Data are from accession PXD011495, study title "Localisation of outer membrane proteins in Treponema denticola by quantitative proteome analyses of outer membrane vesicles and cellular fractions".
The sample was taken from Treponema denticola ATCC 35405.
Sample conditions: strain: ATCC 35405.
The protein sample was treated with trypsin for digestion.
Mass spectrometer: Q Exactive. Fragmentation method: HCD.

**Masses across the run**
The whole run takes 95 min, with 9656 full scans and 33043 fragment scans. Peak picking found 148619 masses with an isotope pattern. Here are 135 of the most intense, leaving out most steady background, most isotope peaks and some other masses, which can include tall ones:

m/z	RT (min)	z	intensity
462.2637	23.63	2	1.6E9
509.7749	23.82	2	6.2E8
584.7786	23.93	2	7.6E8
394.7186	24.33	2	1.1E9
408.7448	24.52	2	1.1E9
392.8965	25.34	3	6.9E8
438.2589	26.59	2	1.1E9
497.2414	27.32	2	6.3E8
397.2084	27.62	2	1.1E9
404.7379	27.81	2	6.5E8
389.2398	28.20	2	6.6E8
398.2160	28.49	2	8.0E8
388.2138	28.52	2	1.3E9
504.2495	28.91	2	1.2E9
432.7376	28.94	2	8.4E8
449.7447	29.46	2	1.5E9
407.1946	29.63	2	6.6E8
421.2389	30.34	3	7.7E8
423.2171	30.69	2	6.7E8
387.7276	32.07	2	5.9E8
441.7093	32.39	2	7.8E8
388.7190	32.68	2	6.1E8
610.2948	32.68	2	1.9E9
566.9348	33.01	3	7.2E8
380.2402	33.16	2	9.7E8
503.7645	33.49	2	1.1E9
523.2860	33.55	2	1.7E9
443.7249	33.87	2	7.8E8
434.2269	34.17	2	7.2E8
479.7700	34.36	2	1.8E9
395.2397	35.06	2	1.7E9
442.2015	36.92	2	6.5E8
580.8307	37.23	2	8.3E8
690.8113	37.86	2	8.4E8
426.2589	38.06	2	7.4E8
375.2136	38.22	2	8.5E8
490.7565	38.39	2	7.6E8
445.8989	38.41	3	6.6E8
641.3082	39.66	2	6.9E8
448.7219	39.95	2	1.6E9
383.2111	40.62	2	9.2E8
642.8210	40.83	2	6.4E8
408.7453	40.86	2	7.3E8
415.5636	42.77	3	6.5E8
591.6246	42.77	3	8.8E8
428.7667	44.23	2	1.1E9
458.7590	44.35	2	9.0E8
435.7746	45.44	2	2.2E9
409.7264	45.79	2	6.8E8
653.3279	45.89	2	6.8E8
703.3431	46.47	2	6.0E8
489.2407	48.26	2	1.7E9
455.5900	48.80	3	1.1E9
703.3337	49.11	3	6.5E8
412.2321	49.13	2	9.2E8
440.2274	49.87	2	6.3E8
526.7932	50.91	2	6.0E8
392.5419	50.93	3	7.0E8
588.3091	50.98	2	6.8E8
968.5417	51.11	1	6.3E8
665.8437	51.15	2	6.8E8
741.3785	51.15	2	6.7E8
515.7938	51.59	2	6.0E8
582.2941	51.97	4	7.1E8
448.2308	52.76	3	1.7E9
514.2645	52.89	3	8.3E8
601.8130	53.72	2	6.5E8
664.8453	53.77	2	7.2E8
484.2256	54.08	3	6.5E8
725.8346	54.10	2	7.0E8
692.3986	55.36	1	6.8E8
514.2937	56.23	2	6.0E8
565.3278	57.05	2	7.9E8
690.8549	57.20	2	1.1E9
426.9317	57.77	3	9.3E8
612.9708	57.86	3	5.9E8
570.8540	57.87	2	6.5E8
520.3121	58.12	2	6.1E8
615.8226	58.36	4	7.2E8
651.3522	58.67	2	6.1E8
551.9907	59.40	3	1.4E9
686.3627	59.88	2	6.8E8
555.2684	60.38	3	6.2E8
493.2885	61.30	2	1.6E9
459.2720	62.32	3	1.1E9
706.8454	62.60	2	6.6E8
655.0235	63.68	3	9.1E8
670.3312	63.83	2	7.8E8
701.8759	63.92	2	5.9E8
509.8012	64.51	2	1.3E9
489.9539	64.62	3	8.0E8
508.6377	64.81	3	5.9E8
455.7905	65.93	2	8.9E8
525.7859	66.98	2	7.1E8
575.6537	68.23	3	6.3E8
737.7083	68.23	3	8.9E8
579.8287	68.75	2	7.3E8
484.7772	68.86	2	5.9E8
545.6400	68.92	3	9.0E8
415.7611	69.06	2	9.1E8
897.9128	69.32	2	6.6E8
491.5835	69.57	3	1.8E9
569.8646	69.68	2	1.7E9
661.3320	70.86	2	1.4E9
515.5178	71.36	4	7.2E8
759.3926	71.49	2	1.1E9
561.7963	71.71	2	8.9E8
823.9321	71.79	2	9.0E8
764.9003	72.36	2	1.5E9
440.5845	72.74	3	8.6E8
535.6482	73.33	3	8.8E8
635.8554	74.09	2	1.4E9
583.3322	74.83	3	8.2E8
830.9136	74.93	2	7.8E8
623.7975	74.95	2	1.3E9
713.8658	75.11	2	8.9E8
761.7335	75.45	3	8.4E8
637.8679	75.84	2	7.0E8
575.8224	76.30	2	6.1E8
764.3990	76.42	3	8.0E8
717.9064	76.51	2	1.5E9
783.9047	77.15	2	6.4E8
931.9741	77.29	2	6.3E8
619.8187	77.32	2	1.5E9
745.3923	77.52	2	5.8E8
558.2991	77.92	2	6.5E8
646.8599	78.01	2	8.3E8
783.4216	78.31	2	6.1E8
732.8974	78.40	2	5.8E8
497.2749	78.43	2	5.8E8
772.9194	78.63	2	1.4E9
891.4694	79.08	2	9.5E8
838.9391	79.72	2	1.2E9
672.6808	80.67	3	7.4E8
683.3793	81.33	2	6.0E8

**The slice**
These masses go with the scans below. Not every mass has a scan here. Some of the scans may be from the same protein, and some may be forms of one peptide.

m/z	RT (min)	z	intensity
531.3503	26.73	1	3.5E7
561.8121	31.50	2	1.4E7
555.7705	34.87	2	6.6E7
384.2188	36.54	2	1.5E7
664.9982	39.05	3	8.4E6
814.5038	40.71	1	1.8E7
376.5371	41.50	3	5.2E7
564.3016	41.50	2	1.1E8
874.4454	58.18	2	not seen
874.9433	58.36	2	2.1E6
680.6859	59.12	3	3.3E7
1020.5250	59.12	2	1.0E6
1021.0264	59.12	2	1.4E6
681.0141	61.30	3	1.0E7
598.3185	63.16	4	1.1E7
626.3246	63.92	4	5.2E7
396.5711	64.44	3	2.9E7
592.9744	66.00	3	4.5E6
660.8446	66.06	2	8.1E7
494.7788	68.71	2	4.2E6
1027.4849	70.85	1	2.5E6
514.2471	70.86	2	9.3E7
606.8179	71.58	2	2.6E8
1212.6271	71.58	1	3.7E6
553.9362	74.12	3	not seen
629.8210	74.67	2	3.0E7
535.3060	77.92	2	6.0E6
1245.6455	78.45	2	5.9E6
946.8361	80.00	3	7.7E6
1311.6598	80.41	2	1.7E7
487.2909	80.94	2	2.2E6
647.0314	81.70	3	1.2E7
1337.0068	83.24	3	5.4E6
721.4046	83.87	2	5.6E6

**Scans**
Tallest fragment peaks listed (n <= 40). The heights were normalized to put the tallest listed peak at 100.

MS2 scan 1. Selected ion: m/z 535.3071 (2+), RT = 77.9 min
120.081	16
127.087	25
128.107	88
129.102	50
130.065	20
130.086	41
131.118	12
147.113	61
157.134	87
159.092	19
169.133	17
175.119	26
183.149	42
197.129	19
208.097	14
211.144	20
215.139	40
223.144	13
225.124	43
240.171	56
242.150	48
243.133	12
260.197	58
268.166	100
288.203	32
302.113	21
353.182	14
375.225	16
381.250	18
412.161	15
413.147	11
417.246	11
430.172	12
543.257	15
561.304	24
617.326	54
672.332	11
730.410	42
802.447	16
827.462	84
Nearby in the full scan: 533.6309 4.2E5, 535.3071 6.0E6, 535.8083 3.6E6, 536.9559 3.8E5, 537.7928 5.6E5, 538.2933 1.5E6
Suggested sequence: (+26.02)-IQLQWDIK (fairly confident)
Protein: DUF2271 domain-containing protein (TDE_0525, Q73QB8)
Peaks accounted for:
* 129.102 = y1-18
* 130.086 = y1-17
* 147.113 = y1
* 159.092 = imm(W)
* 240.171 = a2
* 260.197 = y2
* 268.166 = b2
* 375.225 = y3
* 381.250 = b3
* 430.172 = internal-QWD
* 543.257 = internal-LQWD
* 561.304 = y4
* 672.332 = y5-17
* 802.447 = y6

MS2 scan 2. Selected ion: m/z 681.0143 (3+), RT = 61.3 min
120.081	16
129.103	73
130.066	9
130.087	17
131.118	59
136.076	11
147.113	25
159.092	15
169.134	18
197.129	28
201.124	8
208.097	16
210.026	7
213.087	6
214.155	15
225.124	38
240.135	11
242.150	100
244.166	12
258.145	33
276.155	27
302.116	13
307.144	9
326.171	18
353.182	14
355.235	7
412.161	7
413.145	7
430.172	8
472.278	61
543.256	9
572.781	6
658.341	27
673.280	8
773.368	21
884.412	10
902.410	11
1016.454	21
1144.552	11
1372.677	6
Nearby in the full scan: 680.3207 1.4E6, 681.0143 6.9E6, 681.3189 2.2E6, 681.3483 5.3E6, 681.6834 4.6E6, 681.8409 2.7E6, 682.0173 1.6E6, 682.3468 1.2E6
Suggested sequence: IQLQWDIKNEN(+0.98)GEPVEK (confident)
Protein: DUF2271 domain-containing protein (TDE_0525, Q73QB8)
Peaks accounted for:
* 129.103 = y1-18
* 130.087 = y1-17
* 147.113 = y1
* 159.092 = imm(W)
* 169.134 = internal-PV-28
* 197.129 = internal-PV
* 214.155 = a2
* 225.124 = b2-17
* 242.150 = b2
* 258.145 = y2-18
* 276.155 = y2
* 302.116 = internal-WD
* 326.171 = internal-EPV
* 355.235 = b3
* 430.172 = internal-QWD
* 472.278 = y4
* 543.256 = internal-LQWD
* 572.781 = y10^2
* 658.341 = y6
* 773.368 = y7
* 902.410 = y8
* 1016.454 = y9
* 1144.552 = y10

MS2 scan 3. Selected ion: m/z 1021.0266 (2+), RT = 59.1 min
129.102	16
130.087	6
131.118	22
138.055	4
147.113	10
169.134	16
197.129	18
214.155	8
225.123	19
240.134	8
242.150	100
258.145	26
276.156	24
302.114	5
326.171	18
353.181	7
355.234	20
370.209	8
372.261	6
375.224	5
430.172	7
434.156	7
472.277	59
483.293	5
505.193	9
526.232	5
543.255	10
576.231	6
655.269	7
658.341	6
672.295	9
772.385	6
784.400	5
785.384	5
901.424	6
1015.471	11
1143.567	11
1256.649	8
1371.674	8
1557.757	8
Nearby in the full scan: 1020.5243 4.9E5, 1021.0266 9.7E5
Suggested sequence: IQLQWDIKNENGEPVEK as its M+1 isotope (confident)
Protein: DUF2271 domain-containing protein (TDE_0525, Q73QB8)
Peaks accounted for:
* 129.102 = y1-18
* 130.087 = y1-17
* 147.113 = y1
* 169.134 = internal-PV-28
* 197.129 = internal-PV
* 214.155 = a2
* 225.123 = b2-17
* 242.150 = b2
* 258.145 = y2-18
* 276.156 = y2
* 302.114 = internal-WD
* 326.171 = internal-EPV
* 355.234 = b3
* 370.209 = internal-QLQ
* 375.224 = y3
* 430.172 = internal-QWD
* 472.277 = y4
* 483.293 = b4
* 543.255 = internal-LQWD
* 658.341 = y6
* 772.385 = y7
* 784.400 = b6
* 901.424 = y8
* 1015.471 = y9
* 1143.567 = y10
* 1256.649 = y11
* 1371.674 = y12
* 1557.757 = y13

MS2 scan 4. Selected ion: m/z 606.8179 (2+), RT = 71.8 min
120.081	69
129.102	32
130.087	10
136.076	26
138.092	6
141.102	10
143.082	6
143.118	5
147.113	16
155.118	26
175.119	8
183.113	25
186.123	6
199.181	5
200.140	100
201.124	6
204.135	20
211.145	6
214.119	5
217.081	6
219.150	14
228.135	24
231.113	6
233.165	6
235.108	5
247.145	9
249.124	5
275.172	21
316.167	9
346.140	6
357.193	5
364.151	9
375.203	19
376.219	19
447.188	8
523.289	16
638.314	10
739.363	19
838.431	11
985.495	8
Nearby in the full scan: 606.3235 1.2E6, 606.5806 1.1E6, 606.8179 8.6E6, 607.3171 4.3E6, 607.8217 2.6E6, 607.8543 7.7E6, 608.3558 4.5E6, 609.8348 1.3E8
Suggested sequence: NLFVTDFTAGK (confident)
Protein: DUF2271 domain-containing protein (TDE_0525, Q73QB8)
Peaks accounted for:
* 120.081 = imm(F)
* 129.102 = y1-18
* 130.087 = y1-17
* 147.113 = y1
* 183.113 = internal-VT-18
* 186.123 = y2-18
* 200.140 = a2
* 201.124 = internal-VT
* 204.135 = y2
* 217.081 = internal-TD
* 219.150 = internal-FV-28
* 228.135 = b2
* 231.113 = internal-FT-18
* 247.145 = internal-FV
* 249.124 = internal-FT
* 275.172 = y3
* 346.140 = internal-TDF-18
* 357.193 = b3-18
* 364.151 = internal-TDF
* 375.203 = b3
* 376.219 = y4
* 523.289 = y5
* 638.314 = y6
* 739.363 = y7
* 838.431 = y8
* 985.495 = y9

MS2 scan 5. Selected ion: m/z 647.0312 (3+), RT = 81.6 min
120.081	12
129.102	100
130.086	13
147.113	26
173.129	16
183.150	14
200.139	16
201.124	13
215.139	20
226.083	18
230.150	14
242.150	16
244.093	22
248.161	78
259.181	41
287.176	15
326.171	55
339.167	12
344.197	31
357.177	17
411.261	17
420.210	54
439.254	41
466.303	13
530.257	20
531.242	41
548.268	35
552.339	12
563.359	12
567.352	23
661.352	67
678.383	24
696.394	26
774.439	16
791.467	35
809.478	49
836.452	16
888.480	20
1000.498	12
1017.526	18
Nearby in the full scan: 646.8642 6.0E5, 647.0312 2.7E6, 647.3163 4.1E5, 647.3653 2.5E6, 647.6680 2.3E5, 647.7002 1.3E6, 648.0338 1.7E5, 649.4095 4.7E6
Suggested sequence: ELKPLDLIENLLQGDTK (confident)
Protein: Glycerol-3-phosphate dehydrogenase [NAD(P)+] (gpsA, P61748)
Peaks accounted for:
* 129.102 = y1-18
* 130.086 = y1-17
* 147.113 = y1
* 215.139 = a2
* 226.083 = internal-EN-18
* 230.150 = y2-18
* 242.150 = internal-LQ
* 244.093 = internal-EN
* 248.161 = y2
* 326.171 = internal-PLD
* 339.167 = internal-IEN-18
* 357.177 = internal-IEN
* 420.210 = y4
* 439.254 = internal-PLDL
* 530.257 = y5-18
* 531.242 = y5-17
* 548.268 = y5
* 552.339 = internal-PLDLI
* 563.359 = b5-18
* 661.352 = y6
* 678.383 = b6-18
* 696.394 = b6
* 774.439 = y7
* 791.467 = b7-18
* 809.478 = b7
* 888.480 = y8
* 1000.498 = y9-17
* 1017.526 = y9

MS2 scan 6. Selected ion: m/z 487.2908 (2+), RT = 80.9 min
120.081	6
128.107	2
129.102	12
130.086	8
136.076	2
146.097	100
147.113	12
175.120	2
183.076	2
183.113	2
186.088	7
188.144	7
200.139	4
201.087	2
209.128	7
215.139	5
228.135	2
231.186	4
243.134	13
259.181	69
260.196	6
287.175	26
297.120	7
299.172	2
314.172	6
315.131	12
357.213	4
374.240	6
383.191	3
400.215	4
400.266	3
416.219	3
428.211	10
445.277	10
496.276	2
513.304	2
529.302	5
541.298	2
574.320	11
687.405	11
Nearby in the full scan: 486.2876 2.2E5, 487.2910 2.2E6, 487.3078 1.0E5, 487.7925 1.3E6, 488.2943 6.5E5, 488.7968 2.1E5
Suggested sequence: (+26.02)-IFIEANIK (fairly confident)
Protein: DUF2271 domain-containing protein (TDE_0525, Q73QB8)
Peaks accounted for:
* 120.081 = imm(F)
* 129.102 = y1-18
* 130.086 = y1-17
* 147.113 = y1
* 183.076 = internal-EA-18
* 186.088 = internal-AN
* 200.139 = internal-NI-28
* 201.087 = internal-EA
* 215.139 = internal-IE-28
* 228.135 = internal-NI
* 243.134 = internal-IE
* 259.181 = a2
* 260.196 = y2
* 287.175 = b2
* 297.120 = internal-EAN-18
* 299.172 = internal-ANI
* 314.172 = internal-IEA
* 315.131 = internal-EAN
* 357.213 = y3-17
* 374.240 = y3
* 428.211 = internal-IEAN
* 445.277 = y4
* 529.302 = b4
* 574.320 = y5
* 687.405 = y6

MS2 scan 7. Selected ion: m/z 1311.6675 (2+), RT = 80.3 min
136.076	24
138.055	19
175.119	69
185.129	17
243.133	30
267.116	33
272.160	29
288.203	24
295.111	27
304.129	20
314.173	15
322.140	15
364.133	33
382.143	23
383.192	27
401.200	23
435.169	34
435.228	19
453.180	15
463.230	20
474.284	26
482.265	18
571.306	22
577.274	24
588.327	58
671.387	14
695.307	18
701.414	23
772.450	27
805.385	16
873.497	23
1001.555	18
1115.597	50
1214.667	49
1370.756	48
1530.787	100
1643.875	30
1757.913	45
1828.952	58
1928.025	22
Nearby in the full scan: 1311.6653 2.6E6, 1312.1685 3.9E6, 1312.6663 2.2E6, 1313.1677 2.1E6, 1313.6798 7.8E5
Suggested sequence: MYSALEVANIC(+57.02)GVVNQTAINWIR (confident)
Protein: DNA-binding response regulator (TDE_0855, Q73PE4)
Peaks accounted for:
* 136.076 = imm(Y)
* 175.119 = y1
* 185.129 = internal-AL
* 243.133 = internal-LE
* 267.116 = a2
* 272.160 = internal-SAL
* 288.203 = y2
* 295.111 = b2
* 304.129 = internal-YSA-18
* 314.173 = internal-ALE
* 322.140 = internal-YSA
* 364.133 = b3-18
* 382.143 = b3
* 435.169 = b4-18
* 453.180 = b4
* 474.284 = y3
* 571.306 = y4-17
* 588.327 = y4
* 695.307 = b6
* 701.414 = y5
* 772.450 = y6
* 873.497 = y7
* 1001.555 = y8
* 1115.597 = y9
* 1214.667 = y10
* 1370.756 = y12
* 1530.787 = y13
* 1643.875 = y14
* 1757.913 = y15
* 1828.952 = y16
* 1928.025 = y17

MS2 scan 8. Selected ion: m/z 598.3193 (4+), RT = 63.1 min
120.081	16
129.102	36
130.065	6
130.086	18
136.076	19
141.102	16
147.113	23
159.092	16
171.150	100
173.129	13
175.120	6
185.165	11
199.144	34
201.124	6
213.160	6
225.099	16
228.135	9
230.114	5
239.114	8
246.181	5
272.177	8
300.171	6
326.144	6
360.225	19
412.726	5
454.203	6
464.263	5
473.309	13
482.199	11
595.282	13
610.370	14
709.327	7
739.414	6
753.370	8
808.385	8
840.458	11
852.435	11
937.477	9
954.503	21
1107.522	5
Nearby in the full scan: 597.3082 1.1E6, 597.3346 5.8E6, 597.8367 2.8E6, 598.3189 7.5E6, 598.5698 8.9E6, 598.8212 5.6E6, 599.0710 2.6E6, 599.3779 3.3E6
Suggested sequence: VVLWSHTAGVADSINTEHINVK (fairly confident)
Protein: Glycerol-3-phosphate dehydrogenase [NAD(P)+] (gpsA, P61748)
Peaks accounted for:
* 129.102 = y1-18
* 130.086 = y1-17
* 147.113 = y1
* 159.092 = imm(W)
* 171.150 = a2
* 173.129 = internal-SI-28
* 185.165 = internal-VL-28
* 199.144 = b2
* 201.124 = internal-SI
* 213.160 = internal-VL
* 225.099 = internal-SH
* 228.135 = internal-IN
* 230.114 = internal-TAG
* 239.114 = internal-HT
* 246.181 = y2
* 272.177 = internal-LW-28
* 300.171 = internal-LW
* 326.144 = internal-SHT
* 360.225 = y3
* 464.263 = internal-HINV
* 473.309 = y4
* 482.199 = internal-NTEH
* 610.370 = y5
* 739.414 = y6
* 840.458 = y7
* 937.477 = y8-17
* 954.503 = y8

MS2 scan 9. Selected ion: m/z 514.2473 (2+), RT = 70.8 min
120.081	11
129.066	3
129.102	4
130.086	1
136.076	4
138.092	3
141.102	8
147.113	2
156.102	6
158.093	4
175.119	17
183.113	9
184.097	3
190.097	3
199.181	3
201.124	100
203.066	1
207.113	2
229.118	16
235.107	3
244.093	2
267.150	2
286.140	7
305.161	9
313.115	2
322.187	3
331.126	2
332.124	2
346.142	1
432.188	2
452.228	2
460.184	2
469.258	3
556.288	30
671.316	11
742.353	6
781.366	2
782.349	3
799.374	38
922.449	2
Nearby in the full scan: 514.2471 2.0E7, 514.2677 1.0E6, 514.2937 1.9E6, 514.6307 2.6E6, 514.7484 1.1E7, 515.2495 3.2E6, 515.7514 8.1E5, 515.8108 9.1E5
Suggested sequence: DLGADSFFR (confident)
Protein: DNA-binding response regulator (TDE_0855, Q73PE4)
Peaks accounted for:
* 120.081 = imm(F)
* 129.066 = internal-GA
* 158.093 = y1-17
* 175.119 = y1
* 201.124 = a2
* 203.066 = internal-DS
* 207.113 = internal-SF-28
* 229.118 = b2
* 235.107 = internal-SF
* 244.093 = internal-GAD
* 286.140 = b3
* 305.161 = y2-17
* 322.187 = y2
* 331.126 = internal-GADS
* 452.228 = y3-17
* 469.258 = y3
* 556.288 = y4
* 671.316 = y5
* 742.353 = y6
* 781.366 = y7-18
* 782.349 = y7-17
* 799.374 = y7

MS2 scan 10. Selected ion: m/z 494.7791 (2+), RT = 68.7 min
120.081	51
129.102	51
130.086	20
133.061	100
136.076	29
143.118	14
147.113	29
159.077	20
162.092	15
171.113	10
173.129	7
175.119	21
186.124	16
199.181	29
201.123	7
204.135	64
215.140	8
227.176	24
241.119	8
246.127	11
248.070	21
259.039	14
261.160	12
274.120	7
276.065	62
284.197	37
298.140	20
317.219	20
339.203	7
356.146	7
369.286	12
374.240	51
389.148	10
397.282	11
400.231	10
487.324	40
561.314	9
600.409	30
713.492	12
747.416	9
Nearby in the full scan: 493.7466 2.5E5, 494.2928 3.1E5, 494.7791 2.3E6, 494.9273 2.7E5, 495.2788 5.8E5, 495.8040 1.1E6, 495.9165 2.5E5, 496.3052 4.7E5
Suggested sequence: DC(+57.02)IILGLGK (confident)
Protein: Transcriptional regulator MraZ (mraZ, Q73NF6)
Peaks accounted for:
* 129.102 = y1-18
* 130.086 = y1-17
* 147.113 = y1
* 186.124 = y2-18
* 204.135 = y2
* 248.070 = a2
* 276.065 = b2
* 284.197 = internal-ILG
* 317.219 = y3
* 374.240 = y4
* 389.148 = b3
* 397.282 = internal-IILG
* 487.324 = y5
* 600.409 = y6
* 713.492 = y7

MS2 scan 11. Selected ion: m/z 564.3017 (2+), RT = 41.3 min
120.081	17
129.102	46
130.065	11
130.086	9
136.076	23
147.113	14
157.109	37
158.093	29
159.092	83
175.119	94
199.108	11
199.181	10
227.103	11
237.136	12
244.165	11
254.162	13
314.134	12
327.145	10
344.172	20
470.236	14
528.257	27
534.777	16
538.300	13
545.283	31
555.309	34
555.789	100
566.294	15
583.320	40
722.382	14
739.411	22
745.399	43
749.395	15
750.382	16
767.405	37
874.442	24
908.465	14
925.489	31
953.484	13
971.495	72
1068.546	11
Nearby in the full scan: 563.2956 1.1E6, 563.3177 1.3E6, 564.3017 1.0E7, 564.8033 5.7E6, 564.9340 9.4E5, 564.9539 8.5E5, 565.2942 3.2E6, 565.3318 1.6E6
Suggested sequence: RPESLPSWR (confident)
Protein: DUF2271 domain-containing protein (TDE_0525, Q73QB8)
Peaks accounted for:
* 157.109 = y1-18
* 158.093 = y1-17
* 159.092 = imm(W)
* 175.119 = y1
* 199.108 = internal-PE-28
* 227.103 = internal-PE
* 237.136 = b2-17
* 254.162 = b2
* 314.134 = internal-PES
* 344.172 = y2-17
* 470.236 = b4
* 528.257 = y4-17
* 545.283 = y4
* 555.789 = parent-17^2
* 566.294 = b5-17
* 583.320 = b5
* 739.411 = a7
* 745.399 = y6
* 749.395 = b7-18
* 750.382 = b7-17
* 767.405 = b7
* 874.442 = y7
* 925.489 = a8
* 953.484 = b8
* 971.495 = y8

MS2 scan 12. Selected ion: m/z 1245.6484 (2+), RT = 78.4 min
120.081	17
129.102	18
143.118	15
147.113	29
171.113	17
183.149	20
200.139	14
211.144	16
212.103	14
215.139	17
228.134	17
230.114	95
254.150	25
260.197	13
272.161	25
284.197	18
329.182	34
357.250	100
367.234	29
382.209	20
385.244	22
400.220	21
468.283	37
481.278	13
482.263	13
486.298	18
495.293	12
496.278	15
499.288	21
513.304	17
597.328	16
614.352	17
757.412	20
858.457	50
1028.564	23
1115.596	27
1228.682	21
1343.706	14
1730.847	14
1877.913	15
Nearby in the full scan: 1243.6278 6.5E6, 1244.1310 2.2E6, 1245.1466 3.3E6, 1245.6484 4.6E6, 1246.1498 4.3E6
Suggested sequence: no peptide assigned

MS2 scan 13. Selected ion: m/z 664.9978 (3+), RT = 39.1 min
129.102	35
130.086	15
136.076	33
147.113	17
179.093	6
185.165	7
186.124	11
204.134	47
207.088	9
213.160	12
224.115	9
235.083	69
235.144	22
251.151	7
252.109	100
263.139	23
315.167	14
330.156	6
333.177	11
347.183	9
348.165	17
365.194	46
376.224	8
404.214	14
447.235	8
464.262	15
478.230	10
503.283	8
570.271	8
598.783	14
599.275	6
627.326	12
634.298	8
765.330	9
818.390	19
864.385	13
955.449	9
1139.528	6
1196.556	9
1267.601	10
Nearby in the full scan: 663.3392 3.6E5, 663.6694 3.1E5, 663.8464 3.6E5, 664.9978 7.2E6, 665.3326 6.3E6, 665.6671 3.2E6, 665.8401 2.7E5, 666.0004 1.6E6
Suggested sequence: NHLVYVAGPSHGEEVAEGK (confident)
Protein: Glycerol-3-phosphate dehydrogenase [NAD(P)+] (gpsA, P61748)
Peaks accounted for:
* 129.102 = y1-18
* 130.086 = y1-17
* 136.076 = imm(Y)
* 147.113 = y1
* 185.165 = internal-LV-28
* 186.124 = y2-18
* 204.134 = y2
* 213.160 = internal-LV
* 224.115 = a2
* 235.083 = b2-17
* 235.144 = internal-VY-28
* 251.151 = internal-HL
* 252.109 = b2
* 263.139 = internal-VY
* 315.167 = y3-18
* 333.177 = y3
* 347.183 = b3-18
* 348.165 = b3-17
* 365.194 = b3
* 376.224 = internal-LVY
* 404.214 = y4
* 447.235 = b4-17
* 464.262 = b4
* 478.230 = y9^2
* 503.283 = y5
* 570.271 = y11^2
* 598.783 = y12^2
* 627.326 = b5
* 634.298 = y13^2
* 818.390 = y8
* 955.449 = y9
* 1139.528 = y11
* 1196.556 = y12
* 1267.601 = y13

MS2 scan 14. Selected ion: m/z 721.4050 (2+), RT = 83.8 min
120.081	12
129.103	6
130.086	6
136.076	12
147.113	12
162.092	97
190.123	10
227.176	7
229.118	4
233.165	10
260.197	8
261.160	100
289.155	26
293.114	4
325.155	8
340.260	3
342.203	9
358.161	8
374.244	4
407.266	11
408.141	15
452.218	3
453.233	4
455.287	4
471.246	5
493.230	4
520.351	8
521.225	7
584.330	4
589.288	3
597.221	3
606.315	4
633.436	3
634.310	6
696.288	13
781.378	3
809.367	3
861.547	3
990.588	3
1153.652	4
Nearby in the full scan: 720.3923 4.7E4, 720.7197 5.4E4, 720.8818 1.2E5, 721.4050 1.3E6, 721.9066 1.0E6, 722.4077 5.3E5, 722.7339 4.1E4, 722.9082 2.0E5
Suggested sequence: (+26.02)-VYYEDLLLFIK (fairly confident)
Protein: DNA-binding response regulator (TDE_0855, Q73PE4)
Peaks accounted for:
* 120.081 = imm(F)
* 129.103 = y1-18
* 130.086 = y1-17
* 136.076 = imm(Y)
* 147.113 = y1
* 227.176 = internal-LL
* 229.118 = internal-DL
* 260.197 = y2
* 261.160 = a2
* 289.155 = b2
* 293.114 = internal-YE
* 340.260 = internal-LLL
* 342.203 = internal-DLL
* 358.161 = internal-EDL
* 374.244 = internal-LLF
* 407.266 = y3
* 408.141 = internal-YED
* 452.218 = b3
* 455.287 = internal-DLLL
* 471.246 = internal-EDLL
* 520.351 = y4
* 521.225 = internal-YEDL
* 633.436 = y5
* 696.288 = b5
* 781.378 = a6
* 809.367 = b6
* 861.547 = y7
* 990.588 = y8
* 1153.652 = y9

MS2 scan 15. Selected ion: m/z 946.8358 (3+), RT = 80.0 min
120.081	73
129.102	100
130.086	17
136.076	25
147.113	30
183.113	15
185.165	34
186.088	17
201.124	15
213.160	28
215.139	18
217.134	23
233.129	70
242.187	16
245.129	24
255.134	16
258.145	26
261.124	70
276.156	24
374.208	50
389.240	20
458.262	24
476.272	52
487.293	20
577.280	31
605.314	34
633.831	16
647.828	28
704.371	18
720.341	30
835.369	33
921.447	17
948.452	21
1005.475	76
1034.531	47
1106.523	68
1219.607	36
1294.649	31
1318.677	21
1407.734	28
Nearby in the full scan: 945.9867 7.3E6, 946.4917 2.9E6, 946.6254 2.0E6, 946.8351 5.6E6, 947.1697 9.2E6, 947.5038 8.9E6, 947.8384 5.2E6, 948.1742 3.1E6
Suggested sequence: IKTDPFFGQPYIIVITGLDDESLEK (confident)
Protein: DNA-binding response regulator (TDE_0855, Q73PE4)
Peaks accounted for:
* 120.081 = imm(F)
* 129.102 = y1-18
* 130.086 = y1-17
* 136.076 = imm(Y)
* 147.113 = y1
* 183.113 = internal-SL-18
* 185.165 = internal-IV-28
* 186.088 = internal-GQ
* 201.124 = internal-SL
* 213.160 = internal-IV
* 215.139 = internal-IT
* 217.134 = internal-PF-28
* 233.129 = internal-PY-28
* 242.187 = b2
* 245.129 = internal-PF
* 258.145 = y2-18
* 261.124 = internal-PY
* 276.156 = y2
* 374.208 = internal-PYI
* 389.240 = y3
* 458.262 = b4
* 476.272 = y4
* 487.293 = internal-PYII
* 577.280 = internal-PFFGQ
* 605.314 = y5
* 647.828 = b11^2
* 704.371 = b12^2
* 720.341 = y6
* 835.369 = y7
* 948.452 = y8
* 1005.475 = y9
* 1034.531 = b9
* 1106.523 = y10
* 1219.607 = y11
* 1294.649 = b11
* 1318.677 = y12
* 1407.734 = b12

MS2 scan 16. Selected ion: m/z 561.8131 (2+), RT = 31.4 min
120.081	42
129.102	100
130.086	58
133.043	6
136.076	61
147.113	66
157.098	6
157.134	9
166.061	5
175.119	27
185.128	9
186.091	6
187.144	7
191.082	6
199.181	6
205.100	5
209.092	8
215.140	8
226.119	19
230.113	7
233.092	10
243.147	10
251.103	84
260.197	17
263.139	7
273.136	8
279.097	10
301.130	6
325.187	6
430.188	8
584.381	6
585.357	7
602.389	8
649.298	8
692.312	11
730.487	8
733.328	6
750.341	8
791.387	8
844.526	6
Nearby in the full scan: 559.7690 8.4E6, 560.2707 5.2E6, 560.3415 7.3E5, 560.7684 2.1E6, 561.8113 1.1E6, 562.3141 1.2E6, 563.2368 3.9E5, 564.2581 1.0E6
Suggested sequence: DYNKQTLIK (confident)
Protein: DUF2271 domain-containing protein (TDE_0525, Q73QB8)
Peaks accounted for:
* 129.102 = y1-18
* 130.086 = y1-17
* 136.076 = imm(Y)
* 147.113 = y1
* 187.144 = internal-TL-28
* 215.140 = internal-TL
* 230.113 = internal-QT
* 243.147 = internal-NK
* 251.103 = a2
* 260.197 = y2
* 279.097 = b2
* 584.381 = y5-18
* 585.357 = y5-17
* 602.389 = y5
* 649.298 = b5
* 730.487 = y6
* 750.341 = b6
* 844.526 = y7

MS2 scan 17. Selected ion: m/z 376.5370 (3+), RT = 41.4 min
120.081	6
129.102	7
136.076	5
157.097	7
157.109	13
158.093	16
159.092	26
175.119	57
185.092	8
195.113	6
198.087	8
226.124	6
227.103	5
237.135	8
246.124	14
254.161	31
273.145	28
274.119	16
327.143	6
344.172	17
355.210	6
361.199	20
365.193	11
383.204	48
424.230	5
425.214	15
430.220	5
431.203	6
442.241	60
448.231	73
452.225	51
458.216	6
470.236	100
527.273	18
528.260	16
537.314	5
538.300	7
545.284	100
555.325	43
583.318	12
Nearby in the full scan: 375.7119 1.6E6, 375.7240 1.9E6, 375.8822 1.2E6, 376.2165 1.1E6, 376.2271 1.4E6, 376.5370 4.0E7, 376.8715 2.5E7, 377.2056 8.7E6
Same neutral mass as scan 11, in a different charge state and at about the same time. Shared peaks include scan 11's b2, b4, b5, y1 and y4.
Suggested sequence: RPESLPSWR (confident)
Protein: DUF2271 domain-containing protein (TDE_0525, Q73QB8)
Peaks accounted for:
* 157.097 = internal-PS-28
* 157.109 = y1-18
* 158.093 = y1-17
* 159.092 = imm(W)
* 175.119 = y1
* 185.092 = internal-PS
* 227.103 = internal-PE
* 237.135 = b2-17
* 246.124 = internal-SW-28
* 254.161 = b2
* 273.145 = y4^2
* 274.119 = internal-SW
* 344.172 = y2-17
* 355.210 = a3
* 361.199 = y2
* 365.193 = b3-18
* 383.204 = b3
* 430.220 = y3-18
* 431.203 = y3-17
* 442.241 = a4
* 448.231 = y3
* 452.225 = b4-18
* 470.236 = b4
* 527.273 = y4-18
* 528.260 = y4-17
* 545.284 = y4
* 555.325 = a5
* 583.318 = b5

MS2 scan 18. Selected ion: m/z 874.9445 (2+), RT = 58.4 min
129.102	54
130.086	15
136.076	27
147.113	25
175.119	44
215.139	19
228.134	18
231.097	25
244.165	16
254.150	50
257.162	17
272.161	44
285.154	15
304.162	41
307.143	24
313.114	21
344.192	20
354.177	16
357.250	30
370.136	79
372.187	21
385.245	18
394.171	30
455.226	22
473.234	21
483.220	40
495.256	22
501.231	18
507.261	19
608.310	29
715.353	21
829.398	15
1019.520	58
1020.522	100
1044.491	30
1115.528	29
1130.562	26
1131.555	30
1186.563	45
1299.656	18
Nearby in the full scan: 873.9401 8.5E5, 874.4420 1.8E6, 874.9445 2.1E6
Suggested sequence: LTGLIAASQNPM(+15.99)C(+57.02)SIR as its M+1 isotope (doubtful); or ESGGGLVTPGGTLTLTC(+57.02)K as its M+1 isotope (doubtful)
More than one sequence is compatible with the scan.
Protein: Glycerol-3-phosphate dehydrogenase [NAD(P)+] (gpsA, P61748), if the peptide is right
Peaks accounted for (best match):
* 175.119 = y1
* 215.139 = b2
* 244.165 = a3
* 254.150 = b3-18
* 272.161 = b3
* 357.250 = a4
* 385.245 = b4
* 715.353 = y6-64
* 829.398 = y7-64
* 1044.491 = y9-64
* 1115.528 = y10-64
* 1186.563 = y11-64
* 1299.656 = y12-64

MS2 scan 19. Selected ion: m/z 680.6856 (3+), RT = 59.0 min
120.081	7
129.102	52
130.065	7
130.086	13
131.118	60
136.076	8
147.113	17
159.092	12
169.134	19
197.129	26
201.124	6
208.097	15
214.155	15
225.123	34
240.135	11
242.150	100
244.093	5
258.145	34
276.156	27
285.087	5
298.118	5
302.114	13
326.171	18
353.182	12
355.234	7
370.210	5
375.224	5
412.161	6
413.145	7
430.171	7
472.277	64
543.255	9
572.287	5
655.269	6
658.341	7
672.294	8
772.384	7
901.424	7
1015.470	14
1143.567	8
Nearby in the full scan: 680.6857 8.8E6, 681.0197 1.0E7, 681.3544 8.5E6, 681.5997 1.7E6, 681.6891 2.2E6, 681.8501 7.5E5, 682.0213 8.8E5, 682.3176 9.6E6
Compared with scan 2, the neutral mass is about 0.99 Da lighter. The peaks in common include scan 2's b2, b3, y1, y2, y4 and y6. Shifted by that mass, divided by the ion's charge: scan 2's y7 to 772.384, y8 to 901.424, y9 to 1015.470, y10 to 1143.567, y10^2 to 572.287.
Suggested sequence: IQLQWDIKNENGEPVEK (confident)
Protein: DUF2271 domain-containing protein (TDE_0525, Q73QB8)
Peaks accounted for:
* 129.102 = y1-18
* 130.086 = y1-17
* 147.113 = y1
* 159.092 = imm(W)
* 169.134 = internal-PV-28
* 197.129 = internal-PV
* 214.155 = a2
* 225.123 = b2-17
* 242.150 = b2
* 244.093 = internal-NE
* 258.145 = y2-18
* 276.156 = y2
* 302.114 = internal-WD
* 326.171 = internal-EPV
* 355.234 = b3
* 370.210 = internal-QLQ
* 375.224 = y3
* 430.171 = internal-QWD
* 472.277 = y4
* 543.255 = internal-LQWD
* 572.287 = y10^2
* 658.341 = y6
* 772.384 = y7
* 901.424 = y8
* 1015.470 = y9
* 1143.567 = y10

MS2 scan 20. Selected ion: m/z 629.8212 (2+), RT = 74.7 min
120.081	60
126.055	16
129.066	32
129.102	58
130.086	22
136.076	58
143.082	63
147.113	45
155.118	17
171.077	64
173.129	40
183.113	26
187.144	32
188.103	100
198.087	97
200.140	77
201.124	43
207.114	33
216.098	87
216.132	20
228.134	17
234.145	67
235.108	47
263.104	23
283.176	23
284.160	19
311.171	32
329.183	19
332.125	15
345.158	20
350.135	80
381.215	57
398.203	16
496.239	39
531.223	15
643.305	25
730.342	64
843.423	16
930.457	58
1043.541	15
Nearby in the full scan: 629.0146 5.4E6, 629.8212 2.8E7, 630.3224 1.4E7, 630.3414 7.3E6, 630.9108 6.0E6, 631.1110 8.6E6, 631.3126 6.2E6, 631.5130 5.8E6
Suggested sequence: NTISISFDFSK (confident)
Protein: DUF2271 domain-containing protein (TDE_0525, Q73QB8)
Peaks accounted for:
* 120.081 = imm(F)
* 129.102 = y1-18
* 130.086 = y1-17
* 147.113 = y1
* 173.129 = internal-IS-28
* 183.113 = internal-IS-18
* 188.103 = a2
* 198.087 = b2-18
* 201.124 = internal-IS
* 207.114 = internal-SF-28
* 216.098 = b2
* 216.132 = y2-18
* 234.145 = y2
* 235.108 = internal-SF
* 263.104 = internal-FD
* 311.171 = b3-18
* 329.183 = b3
* 332.125 = internal-SFD-18
* 350.135 = internal-SFD
* 381.215 = y3
* 398.203 = b4-18
* 496.239 = y4
* 643.305 = y5
* 730.342 = y6
* 843.423 = y7
* 930.457 = y8
* 1043.541 = y9

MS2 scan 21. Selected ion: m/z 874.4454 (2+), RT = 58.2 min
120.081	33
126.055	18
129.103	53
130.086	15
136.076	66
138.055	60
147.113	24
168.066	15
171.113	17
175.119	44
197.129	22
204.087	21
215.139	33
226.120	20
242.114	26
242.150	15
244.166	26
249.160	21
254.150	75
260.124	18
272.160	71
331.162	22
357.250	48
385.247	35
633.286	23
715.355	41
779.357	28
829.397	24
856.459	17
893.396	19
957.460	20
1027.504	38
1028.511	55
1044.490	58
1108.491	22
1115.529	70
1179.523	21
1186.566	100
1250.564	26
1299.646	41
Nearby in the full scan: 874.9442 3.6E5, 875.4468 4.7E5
Suggested sequence: LTGLIAASQNPM(+15.99)C(+57.02)SIR (confident)
Protein: Glycerol-3-phosphate dehydrogenase [NAD(P)+] (gpsA, P61748)
Peaks accounted for:
* 175.119 = y1
* 197.129 = b2-18
* 215.139 = b2
* 244.166 = a3
* 254.150 = b3-18
* 272.160 = b3
* 357.250 = a4
* 385.247 = b4
* 715.355 = y6-64
* 779.357 = y6
* 829.397 = y7-64
* 893.396 = y7
* 957.460 = y8-64
* 1044.490 = y9-64
* 1108.491 = y9
* 1115.529 = y10-64
* 1179.523 = y10
* 1186.566 = y11-64
* 1250.564 = y11
* 1299.646 = y12-64

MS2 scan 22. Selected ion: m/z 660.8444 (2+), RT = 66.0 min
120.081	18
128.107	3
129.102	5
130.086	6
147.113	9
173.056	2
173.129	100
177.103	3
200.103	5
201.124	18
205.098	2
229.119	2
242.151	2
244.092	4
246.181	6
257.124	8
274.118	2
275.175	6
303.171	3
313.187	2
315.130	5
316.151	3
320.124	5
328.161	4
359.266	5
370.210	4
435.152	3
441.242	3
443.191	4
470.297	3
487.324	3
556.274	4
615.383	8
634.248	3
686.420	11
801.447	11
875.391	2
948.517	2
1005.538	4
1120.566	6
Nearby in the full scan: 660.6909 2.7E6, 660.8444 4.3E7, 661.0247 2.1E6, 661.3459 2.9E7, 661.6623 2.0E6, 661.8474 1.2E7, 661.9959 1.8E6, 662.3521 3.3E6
Suggested sequence: SLDGFDAGAQLVK (confident)
Protein: DNA-binding response regulator (TDE_0855, Q73PE4)
Peaks accounted for:
* 120.081 = imm(F)
* 129.102 = y1-18
* 130.086 = y1-17
* 147.113 = y1
* 173.056 = internal-DG
* 173.129 = a2
* 177.103 = internal-GF-28
* 200.103 = internal-AQ
* 201.124 = b2
* 205.098 = internal-GF
* 229.119 = internal-LD
* 242.151 = internal-QL
* 244.092 = internal-DAG
* 246.181 = y2
* 257.124 = internal-GAQ
* 313.187 = internal-AQL
* 315.130 = internal-DAGA
* 316.151 = b3
* 320.124 = internal-DGF
* 328.161 = internal-AGAQ
* 359.266 = y3
* 370.210 = internal-GAQL
* 435.152 = internal-DGFD
* 470.297 = y4-17
* 487.324 = y4
* 615.383 = y6
* 686.420 = y7
* 801.447 = y8
* 948.517 = y9
* 1005.538 = y10
* 1120.566 = y11

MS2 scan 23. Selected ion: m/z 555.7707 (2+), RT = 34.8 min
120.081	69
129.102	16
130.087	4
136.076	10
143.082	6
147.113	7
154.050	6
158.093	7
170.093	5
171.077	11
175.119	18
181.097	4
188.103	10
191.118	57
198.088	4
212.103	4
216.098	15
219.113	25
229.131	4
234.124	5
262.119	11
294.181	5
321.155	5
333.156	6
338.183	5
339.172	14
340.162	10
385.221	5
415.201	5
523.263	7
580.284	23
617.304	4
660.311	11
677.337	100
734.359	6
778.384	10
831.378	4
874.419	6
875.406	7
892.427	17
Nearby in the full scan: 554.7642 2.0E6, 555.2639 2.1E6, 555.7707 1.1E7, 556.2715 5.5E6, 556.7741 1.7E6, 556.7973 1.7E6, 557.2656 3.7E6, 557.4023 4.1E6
Suggested sequence: AFNTPGGQYR (confident)
Protein: DNA-binding response regulator (TDE_0855, Q73PE4)
Peaks accounted for:
* 120.081 = imm(F)
* 136.076 = imm(Y)
* 158.093 = y1-17
* 175.119 = y1
* 188.103 = internal-NT-28
* 191.118 = a2
* 198.088 = internal-NT-18
* 212.103 = internal-PGG
* 216.098 = internal-NT
* 219.113 = b2
* 234.124 = internal-FN-28
* 262.119 = internal-FN
* 321.155 = y2-17
* 333.156 = b3
* 338.183 = y2
* 339.172 = y6^2
* 340.162 = internal-PGGQ
* 523.263 = y4
* 580.284 = y5
* 660.311 = y6-17
* 677.337 = y6
* 778.384 = y7
* 874.419 = y8-18
* 875.406 = y8-17
* 892.427 = y8

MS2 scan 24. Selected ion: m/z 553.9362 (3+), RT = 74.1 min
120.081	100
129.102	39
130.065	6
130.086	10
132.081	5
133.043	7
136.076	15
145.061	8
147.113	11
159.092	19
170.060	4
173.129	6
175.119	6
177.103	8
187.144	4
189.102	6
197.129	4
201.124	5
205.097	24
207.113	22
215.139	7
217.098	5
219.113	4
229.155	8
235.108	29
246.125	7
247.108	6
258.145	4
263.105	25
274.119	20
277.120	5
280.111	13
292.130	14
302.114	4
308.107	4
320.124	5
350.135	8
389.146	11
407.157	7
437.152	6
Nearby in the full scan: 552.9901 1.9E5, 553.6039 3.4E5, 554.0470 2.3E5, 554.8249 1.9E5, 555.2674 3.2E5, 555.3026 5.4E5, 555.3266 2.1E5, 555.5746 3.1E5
Suggested sequence: no confident match

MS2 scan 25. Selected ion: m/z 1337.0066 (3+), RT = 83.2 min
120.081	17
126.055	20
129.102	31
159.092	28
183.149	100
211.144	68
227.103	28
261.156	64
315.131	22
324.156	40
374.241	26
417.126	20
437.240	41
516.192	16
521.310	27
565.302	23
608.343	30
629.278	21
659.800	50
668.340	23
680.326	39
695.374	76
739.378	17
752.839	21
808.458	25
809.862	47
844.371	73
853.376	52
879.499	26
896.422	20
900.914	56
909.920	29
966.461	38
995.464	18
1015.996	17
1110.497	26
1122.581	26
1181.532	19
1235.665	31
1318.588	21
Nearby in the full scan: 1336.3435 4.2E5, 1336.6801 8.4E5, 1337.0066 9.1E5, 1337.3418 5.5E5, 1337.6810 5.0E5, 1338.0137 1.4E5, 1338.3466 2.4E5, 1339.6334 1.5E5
Suggested sequence: IPPELQDSLDDAHWNSIIVIDDDAVLNEAISSFLNK as its M+2 isotope (fairly confident)
Protein: DNA-binding response regulator (TDE_0855, Q73PE4)
Peaks accounted for:
* 120.081 = imm(F)
* 129.102 = y1-18
* 159.092 = imm(W)
* 183.149 = a2
* 211.144 = b2
* 227.103 = internal-PE
* 261.156 = y2
* 315.131 = internal-NEA
* 324.156 = internal-PPE
* 374.241 = y3
* 417.126 = internal-DDDA
* 437.240 = b4
* 521.310 = y4
* 565.302 = internal-PPELQ
* 608.343 = y5
* 680.326 = internal-PPELQD
* 695.374 = y6
* 808.458 = y7
* 879.499 = y8
* 900.914 = b16-18^2
* 909.920 = b16^2
* 966.461 = b17^2
* 1122.581 = y10
* 1235.665 = y11

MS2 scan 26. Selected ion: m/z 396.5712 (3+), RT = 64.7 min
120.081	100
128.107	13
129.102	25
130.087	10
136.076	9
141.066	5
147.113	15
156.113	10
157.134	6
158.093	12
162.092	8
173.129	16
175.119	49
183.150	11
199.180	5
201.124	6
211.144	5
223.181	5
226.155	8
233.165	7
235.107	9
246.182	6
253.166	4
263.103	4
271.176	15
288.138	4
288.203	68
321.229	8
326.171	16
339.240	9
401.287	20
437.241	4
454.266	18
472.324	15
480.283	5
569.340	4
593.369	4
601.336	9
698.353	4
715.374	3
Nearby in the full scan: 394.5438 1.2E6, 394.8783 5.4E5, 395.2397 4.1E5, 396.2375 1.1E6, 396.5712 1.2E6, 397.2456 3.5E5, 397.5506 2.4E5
Suggested sequence: KPIDFNAILR as its M+1 isotope (confident)
Protein: DNA-binding response regulator (TDE_0855, Q73PE4)
Peaks accounted for:
* 120.081 = imm(F)
* 158.093 = y1-17
* 175.119 = y1
* 183.150 = internal-PI-28
* 211.144 = internal-PI
* 226.155 = b2
* 235.107 = internal-DF-28
* 263.103 = internal-DF
* 271.176 = y2-17
* 288.203 = y2
* 321.229 = b3-18
* 326.171 = internal-PID
* 339.240 = b3
* 401.287 = y3
* 437.241 = b4-17
* 454.266 = b4
* 472.324 = y4
* 569.340 = y5-17
* 601.336 = b5
* 698.353 = b6-17
* 715.374 = b6

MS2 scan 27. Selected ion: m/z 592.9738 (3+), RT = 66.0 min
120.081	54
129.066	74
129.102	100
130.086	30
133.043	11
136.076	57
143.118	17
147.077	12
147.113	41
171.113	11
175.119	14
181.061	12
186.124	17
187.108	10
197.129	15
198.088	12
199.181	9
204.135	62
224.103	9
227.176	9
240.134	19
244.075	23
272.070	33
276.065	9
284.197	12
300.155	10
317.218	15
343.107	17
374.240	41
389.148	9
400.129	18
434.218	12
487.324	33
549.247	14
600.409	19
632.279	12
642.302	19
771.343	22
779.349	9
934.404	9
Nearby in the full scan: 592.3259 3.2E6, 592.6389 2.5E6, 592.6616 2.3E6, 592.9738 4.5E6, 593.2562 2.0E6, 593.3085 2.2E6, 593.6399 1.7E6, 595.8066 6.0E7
Suggested sequence: EC(+57.02)AGLEKDC(+57.02)IILGLGK as its M+1 isotope (fairly confident)
Protein: Transcriptional regulator MraZ (mraZ, Q73NF6)
Peaks accounted for:
* 129.102 = y1-18
* 130.086 = y1-17
* 133.043 = imm(C(cam))
* 147.113 = y1
* 186.124 = y2-18
* 187.108 = y2-17
* 204.135 = y2
* 272.070 = b2-18
* 284.197 = internal-ILG
* 300.155 = internal-GLE
* 317.218 = y3
* 343.107 = b3-18
* 374.240 = y4
* 389.148 = internal-DC(+57.02)I
* 400.129 = b4-18
* 487.324 = y5
* 600.409 = y6
* 771.343 = b7-17

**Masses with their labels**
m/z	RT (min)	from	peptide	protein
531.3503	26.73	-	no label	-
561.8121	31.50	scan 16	DYNKQTLIK	DUF2271 domain-containing protein (Q73QB8)
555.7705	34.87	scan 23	AFNTPGGQYR	DNA-binding response regulator (Q73PE4)
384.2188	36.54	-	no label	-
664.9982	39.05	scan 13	NHLVYVAGPSHGEEVAEGK	gpsA
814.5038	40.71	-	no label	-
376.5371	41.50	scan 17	RPESLPSWR	DUF2271 domain-containing protein (Q73QB8)
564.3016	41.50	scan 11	RPESLPSWR	DUF2271 domain-containing protein (Q73QB8)
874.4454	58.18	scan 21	LTGLIAASQNPM(+15.99)C(+57.02)SIR	gpsA
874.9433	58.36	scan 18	LTGLIAASQNPM(+15.99)C(+57.02)SIR as its M+1 isotope (only a guess)	gpsA, if the peptide is right
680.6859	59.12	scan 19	IQLQWDIKNENGEPVEK	DUF2271 domain-containing protein (Q73QB8)
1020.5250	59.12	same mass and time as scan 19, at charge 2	IQLQWDIKNENGEPVEK	DUF2271 domain-containing protein (Q73QB8)
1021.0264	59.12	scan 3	IQLQWDIKNENGEPVEK as its M+1 isotope	DUF2271 domain-containing protein (Q73QB8)
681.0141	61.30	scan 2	IQLQWDIKNEN(+0.98)GEPVEK	DUF2271 domain-containing protein (Q73QB8)
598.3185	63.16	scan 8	VVLWSHTAGVADSINTEHINVK	gpsA
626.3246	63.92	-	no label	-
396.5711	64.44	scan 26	KPIDFNAILR as its M+1 isotope	DNA-binding response regulator (Q73PE4)
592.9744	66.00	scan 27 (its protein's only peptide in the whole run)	EC(+57.02)AGLEKDC(+57.02)IILGLGK as its M+1 isotope	mraZ (rests on one peptide)
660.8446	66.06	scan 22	SLDGFDAGAQLVK	DNA-binding response regulator (Q73PE4)
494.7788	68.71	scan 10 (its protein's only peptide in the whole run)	DC(+57.02)IILGLGK	mraZ (rests on one peptide)
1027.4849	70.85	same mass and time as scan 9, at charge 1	DLGADSFFR	DNA-binding response regulator (Q73PE4)
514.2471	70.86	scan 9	DLGADSFFR	DNA-binding response regulator (Q73PE4)
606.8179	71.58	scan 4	NLFVTDFTAGK	DUF2271 domain-containing protein (Q73QB8)
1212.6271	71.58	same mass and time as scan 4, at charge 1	NLFVTDFTAGK	DUF2271 domain-containing protein (Q73QB8)
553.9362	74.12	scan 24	no label	-
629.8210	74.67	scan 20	NTISISFDFSK	DUF2271 domain-containing protein (Q73QB8)
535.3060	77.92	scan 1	(+26.02)-IQLQWDIK	DUF2271 domain-containing protein (Q73QB8)
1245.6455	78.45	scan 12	no label	-
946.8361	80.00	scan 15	IKTDPFFGQPYIIVITGLDDESLEK	DNA-binding response regulator (Q73PE4)
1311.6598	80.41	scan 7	MYSALEVANIC(+57.02)GVVNQTAINWIR	DNA-binding response regulator (Q73PE4)
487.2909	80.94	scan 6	(+26.02)-IFIEANIK	DUF2271 domain-containing protein (Q73QB8)
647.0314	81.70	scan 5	ELKPLDLIENLLQGDTK	gpsA
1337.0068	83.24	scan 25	IPPELQDSLDDAHWNSIIVIDDDAVLNEAISSFLNK as its M+2 isotope	DNA-binding response regulator (Q73PE4)
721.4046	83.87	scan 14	(+26.02)-VYYEDLLLFIK	DNA-binding response regulator (Q73PE4)

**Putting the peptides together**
- Scans 1, 2, 3, 4, 6, 11, 16, 17, 19 and 20: 7 peptides of DUF2271 domain-containing protein (TDE_0525, Q73QB8). These scans cover residues 29-39, 62-72, 77-85, 106-122, 127-134 and 164-172 of its 177 residues.
- Scans 5, 8, 13 and 21: 4 peptides of Glycerol-3-phosphate dehydrogenase [NAD(P)+] (gpsA, P61748). These scans cover residues 28-49, 142-176 and 341-357 of its 357 residues. Scan 18 may belong here too.
- Scans 7, 9, 14, 15, 22, 23, 25 and 26: 8 peptides of DNA-binding response regulator (TDE_0855, Q73PE4). These scans cover residues 1-23, 29-49, 55-90, 100-112, 136-160 and 164-182 of its 189 residues.
- Scans 10 and 27: 2 peptides of Transcriptional regulator MraZ (mraZ, Q73NF6). These scans cover residues 96-111 of its 144 residues.